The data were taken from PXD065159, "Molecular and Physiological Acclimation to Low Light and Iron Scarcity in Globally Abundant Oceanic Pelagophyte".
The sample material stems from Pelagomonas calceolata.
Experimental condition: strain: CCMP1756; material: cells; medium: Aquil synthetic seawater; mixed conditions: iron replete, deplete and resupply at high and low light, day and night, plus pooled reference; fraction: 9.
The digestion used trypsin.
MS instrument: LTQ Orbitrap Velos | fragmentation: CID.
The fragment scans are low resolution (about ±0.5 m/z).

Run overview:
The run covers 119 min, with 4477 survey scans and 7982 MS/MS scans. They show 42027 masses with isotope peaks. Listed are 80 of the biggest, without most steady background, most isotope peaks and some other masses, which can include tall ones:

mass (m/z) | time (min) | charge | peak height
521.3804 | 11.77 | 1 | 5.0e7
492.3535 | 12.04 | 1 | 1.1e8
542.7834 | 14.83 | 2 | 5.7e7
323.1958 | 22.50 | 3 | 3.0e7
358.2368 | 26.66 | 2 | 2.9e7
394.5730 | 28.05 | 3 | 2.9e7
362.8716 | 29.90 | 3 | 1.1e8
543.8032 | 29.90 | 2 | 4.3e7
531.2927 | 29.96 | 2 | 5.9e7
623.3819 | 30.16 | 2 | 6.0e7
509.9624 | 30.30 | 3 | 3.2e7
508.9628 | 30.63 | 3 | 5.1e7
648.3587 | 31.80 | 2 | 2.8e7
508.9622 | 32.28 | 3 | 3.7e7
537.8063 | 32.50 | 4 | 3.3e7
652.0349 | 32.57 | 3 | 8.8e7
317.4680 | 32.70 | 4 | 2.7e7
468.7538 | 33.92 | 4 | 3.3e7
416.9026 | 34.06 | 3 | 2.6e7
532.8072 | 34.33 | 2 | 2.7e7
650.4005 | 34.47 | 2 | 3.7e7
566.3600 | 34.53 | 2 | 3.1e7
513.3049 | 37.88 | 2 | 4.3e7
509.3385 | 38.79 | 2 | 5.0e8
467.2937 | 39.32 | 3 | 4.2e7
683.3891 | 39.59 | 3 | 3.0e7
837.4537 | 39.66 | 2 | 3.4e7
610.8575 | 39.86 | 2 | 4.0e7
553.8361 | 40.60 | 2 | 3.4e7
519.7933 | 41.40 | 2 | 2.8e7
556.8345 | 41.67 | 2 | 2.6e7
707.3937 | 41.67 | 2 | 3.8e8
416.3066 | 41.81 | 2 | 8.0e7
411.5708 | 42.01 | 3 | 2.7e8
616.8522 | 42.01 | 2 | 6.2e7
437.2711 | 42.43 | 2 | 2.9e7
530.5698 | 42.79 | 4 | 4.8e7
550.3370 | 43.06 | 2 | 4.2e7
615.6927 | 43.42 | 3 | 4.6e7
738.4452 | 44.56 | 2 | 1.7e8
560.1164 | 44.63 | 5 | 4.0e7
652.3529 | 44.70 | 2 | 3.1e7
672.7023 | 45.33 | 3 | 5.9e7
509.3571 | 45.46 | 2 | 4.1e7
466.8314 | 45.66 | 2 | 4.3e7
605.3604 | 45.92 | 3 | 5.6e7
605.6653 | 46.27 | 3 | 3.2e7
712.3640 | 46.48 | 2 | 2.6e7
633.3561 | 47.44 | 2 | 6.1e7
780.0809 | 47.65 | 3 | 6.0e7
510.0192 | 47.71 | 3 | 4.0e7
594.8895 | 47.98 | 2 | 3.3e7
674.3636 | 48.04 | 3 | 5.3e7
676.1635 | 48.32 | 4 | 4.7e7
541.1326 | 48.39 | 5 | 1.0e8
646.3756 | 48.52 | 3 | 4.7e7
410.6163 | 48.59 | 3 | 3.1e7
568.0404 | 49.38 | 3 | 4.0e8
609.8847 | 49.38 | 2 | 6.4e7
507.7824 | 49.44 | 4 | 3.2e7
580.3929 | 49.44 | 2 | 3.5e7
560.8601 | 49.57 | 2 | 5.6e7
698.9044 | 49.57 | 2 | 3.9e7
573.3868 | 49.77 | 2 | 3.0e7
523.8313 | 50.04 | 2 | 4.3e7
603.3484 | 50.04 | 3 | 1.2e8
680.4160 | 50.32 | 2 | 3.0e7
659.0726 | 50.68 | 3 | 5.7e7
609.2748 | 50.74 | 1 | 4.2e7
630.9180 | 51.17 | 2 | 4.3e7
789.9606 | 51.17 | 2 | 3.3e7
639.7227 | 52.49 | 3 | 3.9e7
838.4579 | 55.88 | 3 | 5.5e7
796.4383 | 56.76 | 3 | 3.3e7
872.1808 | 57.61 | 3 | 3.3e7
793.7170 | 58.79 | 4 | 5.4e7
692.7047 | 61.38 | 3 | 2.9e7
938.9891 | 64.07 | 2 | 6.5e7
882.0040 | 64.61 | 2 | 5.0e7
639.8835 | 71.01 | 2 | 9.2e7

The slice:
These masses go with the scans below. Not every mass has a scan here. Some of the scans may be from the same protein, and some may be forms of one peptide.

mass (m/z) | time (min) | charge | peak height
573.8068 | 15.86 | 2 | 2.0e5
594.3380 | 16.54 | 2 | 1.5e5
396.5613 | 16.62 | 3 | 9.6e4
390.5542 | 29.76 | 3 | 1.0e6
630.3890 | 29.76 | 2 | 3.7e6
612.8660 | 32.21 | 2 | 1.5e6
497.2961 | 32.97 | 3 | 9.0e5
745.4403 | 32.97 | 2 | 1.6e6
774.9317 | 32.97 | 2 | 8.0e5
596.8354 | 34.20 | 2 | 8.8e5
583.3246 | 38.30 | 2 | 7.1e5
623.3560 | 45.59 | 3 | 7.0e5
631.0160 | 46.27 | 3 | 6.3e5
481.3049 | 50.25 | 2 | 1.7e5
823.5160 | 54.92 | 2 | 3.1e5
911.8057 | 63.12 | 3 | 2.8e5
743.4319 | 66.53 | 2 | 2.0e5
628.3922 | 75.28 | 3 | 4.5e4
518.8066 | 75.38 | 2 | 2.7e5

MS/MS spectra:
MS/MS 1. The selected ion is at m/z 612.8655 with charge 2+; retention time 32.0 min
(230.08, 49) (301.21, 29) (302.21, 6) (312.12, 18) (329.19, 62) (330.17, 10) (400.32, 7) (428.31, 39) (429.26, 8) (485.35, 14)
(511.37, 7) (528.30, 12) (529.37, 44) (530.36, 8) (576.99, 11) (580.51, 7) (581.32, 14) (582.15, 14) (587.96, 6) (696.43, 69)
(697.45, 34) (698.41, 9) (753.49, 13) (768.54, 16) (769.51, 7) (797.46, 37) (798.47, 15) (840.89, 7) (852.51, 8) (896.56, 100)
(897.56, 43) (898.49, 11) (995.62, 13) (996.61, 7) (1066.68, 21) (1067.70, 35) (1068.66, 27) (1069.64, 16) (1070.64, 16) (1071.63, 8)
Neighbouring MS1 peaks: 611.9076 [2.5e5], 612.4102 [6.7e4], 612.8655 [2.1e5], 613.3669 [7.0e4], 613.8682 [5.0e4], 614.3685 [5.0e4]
Candidate peptides:
1) (+229.16)-VVTPAAQPGR [99%]
Source protein: serine C-palmitoyltransferase (PECAL_2P16090, A0A8J2SDQ8)
Peak identities:
mz,ion
329.19,y3
528.30,y5
696.43,y7
797.46,y8
428.31,b2
529.37,b3
768.54,b6
312.12,y3-NH3
581.32,y6-H2O
301.21,a1
400.32,a2
896.56,y9 or b7
429.26,b2 13C
530.36,b3 13C
769.51,b6 13C
798.47,y8 13C

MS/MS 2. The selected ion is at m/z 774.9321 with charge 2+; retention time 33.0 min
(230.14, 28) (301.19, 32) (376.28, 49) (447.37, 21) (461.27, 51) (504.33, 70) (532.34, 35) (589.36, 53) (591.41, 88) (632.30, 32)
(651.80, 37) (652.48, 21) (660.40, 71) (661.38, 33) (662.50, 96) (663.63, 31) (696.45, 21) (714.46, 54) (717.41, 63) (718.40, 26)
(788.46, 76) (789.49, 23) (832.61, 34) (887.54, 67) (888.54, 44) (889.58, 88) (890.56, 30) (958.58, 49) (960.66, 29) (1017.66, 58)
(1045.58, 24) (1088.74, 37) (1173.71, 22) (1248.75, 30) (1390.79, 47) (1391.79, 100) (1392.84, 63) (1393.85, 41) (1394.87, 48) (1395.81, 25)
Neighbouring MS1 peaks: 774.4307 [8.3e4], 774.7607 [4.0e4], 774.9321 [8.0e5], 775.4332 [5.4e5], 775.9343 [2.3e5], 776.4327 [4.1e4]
Candidate peptides:
1) (+229.16)-AC(+57.02)AGAGAVASGAK(+229.16) [99%]
Source protein: Uncharacterized protein (PECAL_6P08020, A0A8J2X4N4)
Peak identities:
mz,ion
376.28,y1
447.37,y2
591.41,y4
662.50,y5
832.61,y7
889.58,y8
960.66,y9
1017.66,y10
1088.74,y11
1248.75,y12
301.19,b1
461.27,b2
532.34,b3
589.36,b4
660.40,b5
717.41,b6
788.46,b7
887.54,b8
958.58,b9
1045.58,b10
1173.71,b12
504.33,a3 or y3
661.38,b5 13C
663.63,y5 13C
718.40,b6 13C
789.49,b7 13C
888.54,b8 13C
890.56,y8 13C

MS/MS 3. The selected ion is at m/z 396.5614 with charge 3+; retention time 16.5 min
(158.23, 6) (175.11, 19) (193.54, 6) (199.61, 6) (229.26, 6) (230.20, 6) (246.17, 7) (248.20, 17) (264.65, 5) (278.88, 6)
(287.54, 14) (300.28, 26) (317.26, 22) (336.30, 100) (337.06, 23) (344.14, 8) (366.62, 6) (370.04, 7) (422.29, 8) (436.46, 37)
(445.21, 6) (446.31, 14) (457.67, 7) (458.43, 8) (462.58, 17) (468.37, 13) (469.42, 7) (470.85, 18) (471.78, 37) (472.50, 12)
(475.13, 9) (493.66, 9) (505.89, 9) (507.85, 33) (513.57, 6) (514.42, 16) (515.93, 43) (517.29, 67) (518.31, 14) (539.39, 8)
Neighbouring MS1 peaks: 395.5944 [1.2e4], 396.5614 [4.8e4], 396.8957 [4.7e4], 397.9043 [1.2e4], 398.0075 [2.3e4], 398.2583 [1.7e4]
Candidate peptides:
1) (+229.16)-RVADAEAAR [99%]
Source protein: Uncharacterized protein (PECAL_6P08020, A0A8J2X4N4)
Peak identities:
mz,ion
175.11,y1
246.17,y2
317.26,y3
446.31,y4
517.29,y5
336.30,b4++
436.46,b6++
471.78,b7++
300.28,y3-NH3
468.37,b2-NH3
539.39,b3-NH3
518.31,y5 13C

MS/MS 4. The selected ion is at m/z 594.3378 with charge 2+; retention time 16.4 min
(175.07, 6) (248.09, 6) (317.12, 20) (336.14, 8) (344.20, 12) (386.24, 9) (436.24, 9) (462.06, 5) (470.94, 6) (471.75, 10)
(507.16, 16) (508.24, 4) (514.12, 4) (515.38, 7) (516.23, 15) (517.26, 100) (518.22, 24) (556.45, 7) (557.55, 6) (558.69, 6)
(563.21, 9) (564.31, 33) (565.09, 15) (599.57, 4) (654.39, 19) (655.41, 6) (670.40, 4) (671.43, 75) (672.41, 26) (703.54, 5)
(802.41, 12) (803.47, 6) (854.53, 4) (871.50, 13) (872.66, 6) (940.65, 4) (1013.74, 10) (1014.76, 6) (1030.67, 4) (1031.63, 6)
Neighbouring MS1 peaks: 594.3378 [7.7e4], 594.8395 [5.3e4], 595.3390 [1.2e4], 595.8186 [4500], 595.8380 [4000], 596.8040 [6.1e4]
Same neutral mass as scan 3, at another charge and at about the same time. Shared peaks include scan 3's b6++, b7++, y1, y3 and y5.
Candidate peptides:
1) (+229.16)-RVADAEAAR [99%]
Source protein: Uncharacterized protein (PECAL_6P08020, A0A8J2X4N4)
Peak identities:
mz,ion
175.07,y1
317.12,y3
517.26,y5
802.41,y8
386.24,b1
556.45,b3
671.43,b4
871.50,b6
436.24,b6++
471.75,b7++
1013.74,b8
654.39,b4-NH3
854.53,b6-NH3
518.22,y5 13C
655.41,b4-NH3 13C
672.41,b4 13C
803.47,y8 13C
872.66,b6 13C
1014.76,b8 13C

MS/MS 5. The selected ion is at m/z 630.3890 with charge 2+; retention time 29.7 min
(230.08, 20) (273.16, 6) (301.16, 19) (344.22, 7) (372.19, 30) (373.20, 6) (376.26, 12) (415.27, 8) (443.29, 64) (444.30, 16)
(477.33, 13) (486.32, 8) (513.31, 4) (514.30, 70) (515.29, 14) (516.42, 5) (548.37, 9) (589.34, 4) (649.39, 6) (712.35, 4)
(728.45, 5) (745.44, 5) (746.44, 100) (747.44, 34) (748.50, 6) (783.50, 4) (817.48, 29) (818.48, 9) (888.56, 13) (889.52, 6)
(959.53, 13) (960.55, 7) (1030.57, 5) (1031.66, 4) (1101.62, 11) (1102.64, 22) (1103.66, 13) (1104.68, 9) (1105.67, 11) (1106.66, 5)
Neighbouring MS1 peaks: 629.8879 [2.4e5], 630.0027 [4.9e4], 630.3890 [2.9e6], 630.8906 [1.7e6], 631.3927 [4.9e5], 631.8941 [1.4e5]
Candidate peptides:
1) (+229.16)-AAAAPTATK(+229.16) [99%]
Source protein: Uncharacterized protein (PECAL_6P08020, A0A8J2X4N4)
Peak identities:
mz,ion
376.26,y1
477.33,y2
548.37,y3
649.39,y4
746.44,y5
817.48,y6
888.56,y7
959.53,y8
301.16,b1
372.19,b2
443.29,b3
514.30,b4
712.35,b6
783.50,b7
728.45,y5-H2O
273.16,a1
344.22,a2
415.27,a3
486.32,a4
373.20,b2 13C
444.30,b3 13C
515.29,b4 13C
747.44,y5 13C
818.48,y6 13C
889.52,y7 13C
960.55,y8 13C

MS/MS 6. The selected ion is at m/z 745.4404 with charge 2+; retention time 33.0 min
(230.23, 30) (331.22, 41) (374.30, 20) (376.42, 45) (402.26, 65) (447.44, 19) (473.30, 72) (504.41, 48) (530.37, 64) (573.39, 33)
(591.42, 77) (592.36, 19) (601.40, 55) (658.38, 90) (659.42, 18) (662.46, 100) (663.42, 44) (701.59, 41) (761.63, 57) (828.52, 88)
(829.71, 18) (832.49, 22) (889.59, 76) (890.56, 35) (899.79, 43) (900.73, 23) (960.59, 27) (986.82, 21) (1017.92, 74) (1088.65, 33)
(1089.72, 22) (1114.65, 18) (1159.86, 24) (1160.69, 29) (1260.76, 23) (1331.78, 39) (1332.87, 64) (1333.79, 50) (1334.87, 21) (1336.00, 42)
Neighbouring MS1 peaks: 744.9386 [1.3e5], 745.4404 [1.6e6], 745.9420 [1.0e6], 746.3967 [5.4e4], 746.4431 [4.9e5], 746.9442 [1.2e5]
Candidate peptides:
1) (+229.16)-TAAGAGAVASGAK(+229.16) [99%]
Source protein: Uncharacterized protein (PECAL_6P08020, A0A8J2X4N4)
Peak identities:
mz,ion
376.42,y1
447.44,y2
504.41,y3
591.42,y4
662.46,y5
761.63,y6
832.49,y7
889.59,y8
960.59,y9
1088.65,y11
1159.86,y12
331.22,b1
402.26,b2
473.30,b3
530.37,b4
601.40,b5
658.38,b6
828.52,b8
1114.65,b12
374.30,a2
573.39,a5 or y4-H2O
592.36,y4 13C
659.42,b6 13C
663.42,y5 13C
829.71,b8 13C
890.56,y8 13C
1089.72,y11 13C

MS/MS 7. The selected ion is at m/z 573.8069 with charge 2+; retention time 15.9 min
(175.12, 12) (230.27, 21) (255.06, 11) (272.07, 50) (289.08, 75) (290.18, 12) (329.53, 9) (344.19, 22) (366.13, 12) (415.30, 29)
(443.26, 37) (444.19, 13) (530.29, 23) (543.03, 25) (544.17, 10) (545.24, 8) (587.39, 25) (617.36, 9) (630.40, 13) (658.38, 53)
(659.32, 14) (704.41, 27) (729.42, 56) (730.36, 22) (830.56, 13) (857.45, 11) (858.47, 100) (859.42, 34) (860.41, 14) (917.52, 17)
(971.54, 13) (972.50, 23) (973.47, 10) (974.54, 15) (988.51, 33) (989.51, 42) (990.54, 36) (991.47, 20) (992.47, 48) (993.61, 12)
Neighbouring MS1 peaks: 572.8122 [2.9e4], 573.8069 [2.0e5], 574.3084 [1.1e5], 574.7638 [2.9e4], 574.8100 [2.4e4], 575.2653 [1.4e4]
Candidate peptides:
1) (+229.16)-GGVSGAAENR [99%]
Source protein: Cytochrome b-c1 complex subunit Rieske, mitochondrial (PECAL_2P21260, A0A8J2SC64)
Peak identities:
mz,ion
175.12,y1
289.08,y2
617.36,y6
704.41,y7
860.41,y9
344.19,b2
443.26,b3
530.29,b4
587.39,b5
658.38,b6
729.42,b7
858.47,b8
972.50,b9
415.30,a3
630.40,a6
444.19,b3 13C
659.32,b6 13C
730.36,b7 13C
859.42,b8 13C
973.47,b9 13C

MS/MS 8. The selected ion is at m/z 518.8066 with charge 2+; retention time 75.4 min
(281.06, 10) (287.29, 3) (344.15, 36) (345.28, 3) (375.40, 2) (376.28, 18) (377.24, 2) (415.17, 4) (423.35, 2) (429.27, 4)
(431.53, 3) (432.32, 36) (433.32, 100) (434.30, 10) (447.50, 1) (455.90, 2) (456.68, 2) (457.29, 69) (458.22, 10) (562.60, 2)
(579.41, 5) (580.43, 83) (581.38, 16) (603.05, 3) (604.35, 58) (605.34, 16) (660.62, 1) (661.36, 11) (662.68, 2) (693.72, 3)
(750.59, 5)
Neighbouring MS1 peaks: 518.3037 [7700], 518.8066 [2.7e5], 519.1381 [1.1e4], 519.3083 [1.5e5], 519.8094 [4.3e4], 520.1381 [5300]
Candidate peptides:
1) (+42.01)-MLGLFGK(+229.16) [99%]
Source protein: AAA+ ATPase domain-containing protein (PECAL_2P18730, A0A8J2WWN2)
Peak identities:
mz,ion
376.28,y1
433.32,y2
580.43,y3
750.59,y5
432.32,y6++
287.29,b2
344.15,b3
457.29,b4
604.35,b5
661.36,b6
429.27,a4
377.24,y1 13C
434.30,y2 13C
458.22,b4 13C
581.38,y3 13C
605.34,b5 13C

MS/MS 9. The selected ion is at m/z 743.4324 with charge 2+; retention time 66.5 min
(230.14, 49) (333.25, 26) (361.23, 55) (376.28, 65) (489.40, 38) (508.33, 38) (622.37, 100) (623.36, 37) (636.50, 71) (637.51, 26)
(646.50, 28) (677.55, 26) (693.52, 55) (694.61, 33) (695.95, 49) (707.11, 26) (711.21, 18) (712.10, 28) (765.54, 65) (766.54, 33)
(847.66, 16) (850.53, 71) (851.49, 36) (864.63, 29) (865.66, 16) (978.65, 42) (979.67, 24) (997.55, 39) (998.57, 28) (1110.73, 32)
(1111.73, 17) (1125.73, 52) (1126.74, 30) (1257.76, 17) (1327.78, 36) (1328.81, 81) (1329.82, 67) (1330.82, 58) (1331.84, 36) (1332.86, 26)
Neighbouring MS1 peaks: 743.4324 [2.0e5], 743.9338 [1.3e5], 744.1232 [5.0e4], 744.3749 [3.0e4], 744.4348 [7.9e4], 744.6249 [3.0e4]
Candidate peptides:
1) (+229.16)-MFNVEFLK(+229.16) [99%]
Source protein: Cysteine synthase 1 (PECAL_5P10680, A0A8J2STB1)
Peak identities:
mz,ion
376.28,y1
489.40,y2
636.50,y3
765.54,y4
864.63,y5
978.65,y6
1125.73,y7
361.23,b1
508.33,b2
622.37,b3
850.53,b5
997.55,b6
1110.73,b7
847.66,y5-NH3
333.25,a1
623.36,b3 13C
637.51,y3 13C
766.54,y4 13C
851.49,b5 13C
865.66,y5 13C
979.67,y6 13C
998.57,b6 13C
1111.73,b7 13C
1126.74,y7 13C

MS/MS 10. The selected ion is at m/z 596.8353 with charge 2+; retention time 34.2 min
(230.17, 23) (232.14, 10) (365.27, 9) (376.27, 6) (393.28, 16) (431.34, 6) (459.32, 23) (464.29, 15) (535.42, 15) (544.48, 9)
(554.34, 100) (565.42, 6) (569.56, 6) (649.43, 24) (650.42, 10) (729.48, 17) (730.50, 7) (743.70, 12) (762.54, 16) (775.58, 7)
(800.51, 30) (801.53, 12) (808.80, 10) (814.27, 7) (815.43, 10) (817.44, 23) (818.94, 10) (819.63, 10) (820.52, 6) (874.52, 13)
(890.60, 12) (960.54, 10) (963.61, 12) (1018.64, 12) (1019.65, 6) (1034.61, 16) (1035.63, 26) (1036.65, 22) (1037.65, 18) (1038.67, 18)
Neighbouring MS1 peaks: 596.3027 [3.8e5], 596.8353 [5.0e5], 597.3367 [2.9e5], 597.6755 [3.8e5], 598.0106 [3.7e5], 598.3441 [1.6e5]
Candidate peptides:
1) (+229.16)-YAANLGAQR [99%]
Source protein: AAA+ ATPase domain-containing protein (PECAL_2P18730, A0A8J2WWN2)
Peak identities:
mz,ion
431.34,y4
544.48,y5
729.48,y7
800.51,y8
393.28,b1
464.29,b2
535.42,b3
649.43,b4
762.54,b5
819.63,b6
890.60,b7
1018.64,b8
365.27,a1
650.42,b4 13C
730.50,y7 13C
820.52,b6 13C
1019.65,b8 13C

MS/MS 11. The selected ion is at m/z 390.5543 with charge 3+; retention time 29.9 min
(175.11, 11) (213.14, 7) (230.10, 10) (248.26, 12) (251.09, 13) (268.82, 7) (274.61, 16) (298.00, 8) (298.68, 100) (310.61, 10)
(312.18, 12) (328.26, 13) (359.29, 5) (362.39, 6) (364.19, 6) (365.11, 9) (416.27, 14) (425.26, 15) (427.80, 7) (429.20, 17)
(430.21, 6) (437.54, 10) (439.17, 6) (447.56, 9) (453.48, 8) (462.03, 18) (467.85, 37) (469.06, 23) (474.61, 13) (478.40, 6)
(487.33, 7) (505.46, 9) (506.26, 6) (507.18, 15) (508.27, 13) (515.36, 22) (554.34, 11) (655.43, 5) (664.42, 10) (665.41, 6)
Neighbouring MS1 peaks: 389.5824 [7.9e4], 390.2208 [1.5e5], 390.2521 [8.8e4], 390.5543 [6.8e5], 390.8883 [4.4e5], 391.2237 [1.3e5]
Candidate peptides:
1) (+229.16)-DAVTEIHR [95%]
Source protein: AAA+ ATPase domain-containing protein (PECAL_2P18730, A0A8J2WWN2)
Peak identities:
mz,ion
175.11,y1
312.18,y2
425.26,y3
554.34,y4
655.43,y5
328.26,y5++
416.27,b2
515.36,b3
268.82,y4-H2O++
364.19,b5-H2O++
487.33,a3

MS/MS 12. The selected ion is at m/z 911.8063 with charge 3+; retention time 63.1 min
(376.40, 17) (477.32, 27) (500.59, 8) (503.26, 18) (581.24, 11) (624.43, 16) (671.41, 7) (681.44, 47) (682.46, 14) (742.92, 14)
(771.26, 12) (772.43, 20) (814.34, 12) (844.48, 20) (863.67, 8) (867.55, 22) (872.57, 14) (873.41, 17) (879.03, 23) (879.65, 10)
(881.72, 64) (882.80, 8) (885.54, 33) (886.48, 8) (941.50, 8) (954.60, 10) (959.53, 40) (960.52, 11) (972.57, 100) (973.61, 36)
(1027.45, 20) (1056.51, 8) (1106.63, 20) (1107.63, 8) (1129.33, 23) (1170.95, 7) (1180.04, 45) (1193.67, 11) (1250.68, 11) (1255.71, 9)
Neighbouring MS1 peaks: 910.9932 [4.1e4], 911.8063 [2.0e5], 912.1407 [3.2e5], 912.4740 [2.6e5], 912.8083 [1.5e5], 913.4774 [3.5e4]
Candidate peptides:
1) (+229.16)-ATTPATLSPGEDLGSFDYGFTK(+229.16) [99%]
Source protein: Cytochrome b-c1 complex subunit Rieske, mitochondrial (PECAL_2P21260, A0A8J2SC64)
Peak identities:
mz,ion
376.40,y1
477.32,y2
624.43,y3
681.44,y4
844.48,y5
959.53,y6
1106.63,y7
1193.67,y8
1250.68,y9
881.72,y14++
503.26,b3
671.41,b5
772.43,b6
885.54,b7
972.57,b8
1255.71,b11
771.26,b14++
814.34,b15++
1027.45,b18++
1129.33,b20++
1180.04,b21++
941.50,y6-H2O
872.57,y14-H2O++
867.55,b7-H2O
954.60,b8-H2O
879.03,b16-H2O++
682.46,y4 13C
886.48,b7 13C
960.52,y6 13C
973.61,b8 13C
1107.63,y7 13C

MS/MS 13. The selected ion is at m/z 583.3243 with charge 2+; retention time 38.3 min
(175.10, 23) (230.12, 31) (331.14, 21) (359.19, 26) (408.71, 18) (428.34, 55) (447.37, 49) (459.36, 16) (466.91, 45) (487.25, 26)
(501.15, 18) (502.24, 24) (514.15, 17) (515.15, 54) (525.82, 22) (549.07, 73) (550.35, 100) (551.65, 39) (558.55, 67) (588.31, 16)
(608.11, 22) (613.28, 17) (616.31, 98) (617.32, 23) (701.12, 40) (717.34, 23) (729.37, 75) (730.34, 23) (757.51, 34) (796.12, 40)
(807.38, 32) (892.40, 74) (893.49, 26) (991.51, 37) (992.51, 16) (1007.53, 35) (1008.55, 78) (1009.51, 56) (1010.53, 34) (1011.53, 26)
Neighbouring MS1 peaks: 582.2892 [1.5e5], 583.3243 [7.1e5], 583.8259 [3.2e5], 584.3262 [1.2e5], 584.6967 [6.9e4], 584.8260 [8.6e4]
Candidate peptides:
1) (+229.16)-EQELYVR [99%]
Source protein: TAF6 C-terminal HEAT repeat domain-containing protein (PECAL_1P22970, A0A8J2SGR1)
Peak identities:
mz,ion
175.10,y1
550.35,y4
807.38,y6
359.19,b1
487.25,b2
616.31,b3
729.37,b4
892.40,b5
991.51,b6
459.36,a2
588.31,a3
331.14,a1 or y5-H2O++
617.32,b3 13C
730.34,b4 13C
893.49,b5 13C
992.51,b6 13C

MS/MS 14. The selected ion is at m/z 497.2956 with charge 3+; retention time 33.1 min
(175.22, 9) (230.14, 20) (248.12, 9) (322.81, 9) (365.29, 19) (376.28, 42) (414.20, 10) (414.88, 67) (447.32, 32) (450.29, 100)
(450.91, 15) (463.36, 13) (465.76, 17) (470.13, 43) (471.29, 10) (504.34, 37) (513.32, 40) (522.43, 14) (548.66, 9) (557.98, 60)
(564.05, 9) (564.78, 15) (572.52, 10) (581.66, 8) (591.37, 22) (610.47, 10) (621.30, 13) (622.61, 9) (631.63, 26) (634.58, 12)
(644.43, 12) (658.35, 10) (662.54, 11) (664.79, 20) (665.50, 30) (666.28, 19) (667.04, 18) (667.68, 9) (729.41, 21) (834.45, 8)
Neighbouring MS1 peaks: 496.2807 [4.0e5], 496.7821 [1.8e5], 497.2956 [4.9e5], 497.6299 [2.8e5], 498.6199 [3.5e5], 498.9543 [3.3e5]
Same neutral mass as scan 6, in a different charge state and at about the same time. The peaks in common include that scan's b6, y1, y2, y3, y4 and y5.
Candidate peptides:
1) (+229.16)-TAAGAGAVASGAK(+229.16) [99%]
Source protein: Uncharacterized protein (PECAL_6P08020, A0A8J2X4N4)
Peak identities:
mz,ion
376.28,y1
447.32,y2
504.34,y3
591.37,y4
662.54,y5
658.35,b6
729.41,b7
365.29,b7++
414.88,b8++
450.29,b9++
522.43,b11++
557.98,b12++
644.43,y5-H2O
513.32,b11-H2O++

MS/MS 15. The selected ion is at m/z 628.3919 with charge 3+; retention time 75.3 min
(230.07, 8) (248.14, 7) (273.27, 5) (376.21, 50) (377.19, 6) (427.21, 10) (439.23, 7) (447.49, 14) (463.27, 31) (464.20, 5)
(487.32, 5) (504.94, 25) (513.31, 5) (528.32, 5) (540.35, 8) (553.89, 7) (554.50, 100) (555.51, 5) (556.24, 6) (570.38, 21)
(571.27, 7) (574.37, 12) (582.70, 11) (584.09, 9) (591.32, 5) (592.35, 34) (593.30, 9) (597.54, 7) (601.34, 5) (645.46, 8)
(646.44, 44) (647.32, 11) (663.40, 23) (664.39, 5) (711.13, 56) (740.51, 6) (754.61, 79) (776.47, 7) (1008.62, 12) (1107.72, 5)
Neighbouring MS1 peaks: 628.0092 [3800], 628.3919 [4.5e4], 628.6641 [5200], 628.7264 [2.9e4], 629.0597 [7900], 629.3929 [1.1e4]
Candidate peptides:
1) (+229.16)-GGLLPLIDVLAESK(+229.16) [99%]
Source protein: Uncharacterized protein (PECAL_6P04360, A0A8J2SWI0)
Peak identities:
mz,ion
376.21,y1
463.27,y2
592.35,y3
663.40,y4
776.47,y5
570.38,b4
447.49,b7++
1008.62,b8
504.94,b8++
1107.72,b9
554.50,b9++
646.44,b11++
711.13,b12++
754.61,b13++
574.37,y3-H2O
645.46,y4-H2O
439.23,b3-H2O
377.19,y1 13C
464.20,y2 13C
571.27,b4 13C
593.30,y3 13C
664.39,y4 13C

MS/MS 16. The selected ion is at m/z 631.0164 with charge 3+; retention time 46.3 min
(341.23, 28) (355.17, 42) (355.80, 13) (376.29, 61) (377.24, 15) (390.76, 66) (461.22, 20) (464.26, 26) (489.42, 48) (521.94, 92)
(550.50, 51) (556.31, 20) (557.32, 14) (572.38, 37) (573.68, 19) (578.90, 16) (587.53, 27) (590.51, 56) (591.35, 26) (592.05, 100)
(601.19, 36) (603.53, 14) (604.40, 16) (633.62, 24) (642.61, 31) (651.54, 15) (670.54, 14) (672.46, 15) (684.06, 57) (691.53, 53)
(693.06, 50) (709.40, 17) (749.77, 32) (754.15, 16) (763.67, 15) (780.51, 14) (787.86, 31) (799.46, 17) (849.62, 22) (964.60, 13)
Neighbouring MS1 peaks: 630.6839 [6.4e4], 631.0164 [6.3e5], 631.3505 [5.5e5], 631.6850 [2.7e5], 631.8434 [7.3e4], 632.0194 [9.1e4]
Candidate peptides:
1) (+229.16)-LNDHAFDGTTTIK(+229.16) [99%]
Source protein: Aminopeptidase (PCAL00307_LOCUS4030, A0A7S3ZN56)
Peak identities:
mz,ion
376.29,y1
489.42,y2
590.51,y3
691.53,y4
849.62,y6
964.60,y7
556.31,y8++
592.05,y9++
572.38,b3
709.40,b4
355.17,b4++
780.51,b5
390.76,b5++
464.26,b6++
521.94,b7++
550.50,b8++
601.19,b9++
693.06,b11-H2O++
651.54,b10++ or y10-H2O++
377.24,y1 13C
591.35,y3 13C

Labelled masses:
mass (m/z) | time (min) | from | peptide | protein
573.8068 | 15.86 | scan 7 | (+229.16)-GGVSGAAENR | Cytochrome b-c1 complex subunit Rieske, mitochondrial (A0A8J2SC64)
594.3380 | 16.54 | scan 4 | (+229.16)-RVADAEAAR | Uncharacterized protein (A0A8J2X4N4)
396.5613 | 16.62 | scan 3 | (+229.16)-RVADAEAAR | Uncharacterized protein (A0A8J2X4N4)
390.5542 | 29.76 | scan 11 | (+229.16)-DAVTEIHR | AAA+ ATPase domain-containing protein (A0A8J2WWN2)
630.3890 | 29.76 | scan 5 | (+229.16)-AAAAPTATK(+229.16) | Uncharacterized protein (A0A8J2X4N4)
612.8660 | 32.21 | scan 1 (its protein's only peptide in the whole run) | (+229.16)-VVTPAAQPGR | serine C-palmitoyltransferase (A0A8J2SDQ8) (rests on one peptide)
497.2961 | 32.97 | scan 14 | (+229.16)-TAAGAGAVASGAK(+229.16) | Uncharacterized protein (A0A8J2X4N4)
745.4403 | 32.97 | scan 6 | (+229.16)-TAAGAGAVASGAK(+229.16) | Uncharacterized protein (A0A8J2X4N4)
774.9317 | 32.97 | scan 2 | (+229.16)-AC(+57.02)AGAGAVASGAK(+229.16) | Uncharacterized protein (A0A8J2X4N4)
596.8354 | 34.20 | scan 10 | (+229.16)-YAANLGAQR | AAA+ ATPase domain-containing protein (A0A8J2WWN2)
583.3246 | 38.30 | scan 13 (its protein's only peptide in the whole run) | (+229.16)-EQELYVR | TAF6 C-terminal HEAT repeat domain-containing protein (A0A8J2SGR1) (rests on one peptide)
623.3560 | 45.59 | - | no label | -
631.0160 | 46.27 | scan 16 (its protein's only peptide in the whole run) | (+229.16)-LNDHAFDGTTTIK(+229.16) | Aminopeptidase (A0A7S3ZN56) (rests on one peptide)
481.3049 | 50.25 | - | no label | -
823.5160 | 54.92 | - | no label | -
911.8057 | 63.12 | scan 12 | (+229.16)-ATTPATLSPGEDLGSFDYGFTK(+229.16) | Cytochrome b-c1 complex subunit Rieske, mitochondrial (A0A8J2SC64)
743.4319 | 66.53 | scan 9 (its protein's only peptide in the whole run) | (+229.16)-MFNVEFLK(+229.16) | Cysteine synthase 1 (A0A8J2STB1) (rests on one peptide)
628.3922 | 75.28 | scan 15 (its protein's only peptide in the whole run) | (+229.16)-GGLLPLIDVLAESK(+229.16) | Uncharacterized protein (A0A8J2SWI0) (rests on one peptide)
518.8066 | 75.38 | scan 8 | (+42.01)-MLGLFGK(+229.16) | AAA+ ATPase domain-containing protein (A0A8J2WWN2)

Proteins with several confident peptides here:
- Scans 2, 3, 4, 5, 6 and 14: 4 peptides of Uncharacterized protein (PECAL_6P08020, A0A8J2X4N4). These scans cover residues 120-128, 143-151, 286-298 and 330-342 of its 546 residues.
- Scans 7 and 12: 2 peptides of Cytochrome b-c1 complex subunit Rieske, mitochondrial (PECAL_2P21260, A0A8J2SC64). These scans cover residues 42-63 and 69-78 of its 241 residues.
- Scans 8, 10 and 11: 3 peptides of AAA+ ATPase domain-containing protein (PECAL_2P18730, A0A8J2WWN2). These scans cover residues 1-7, 118-126 and 364-371 of its 541 residues.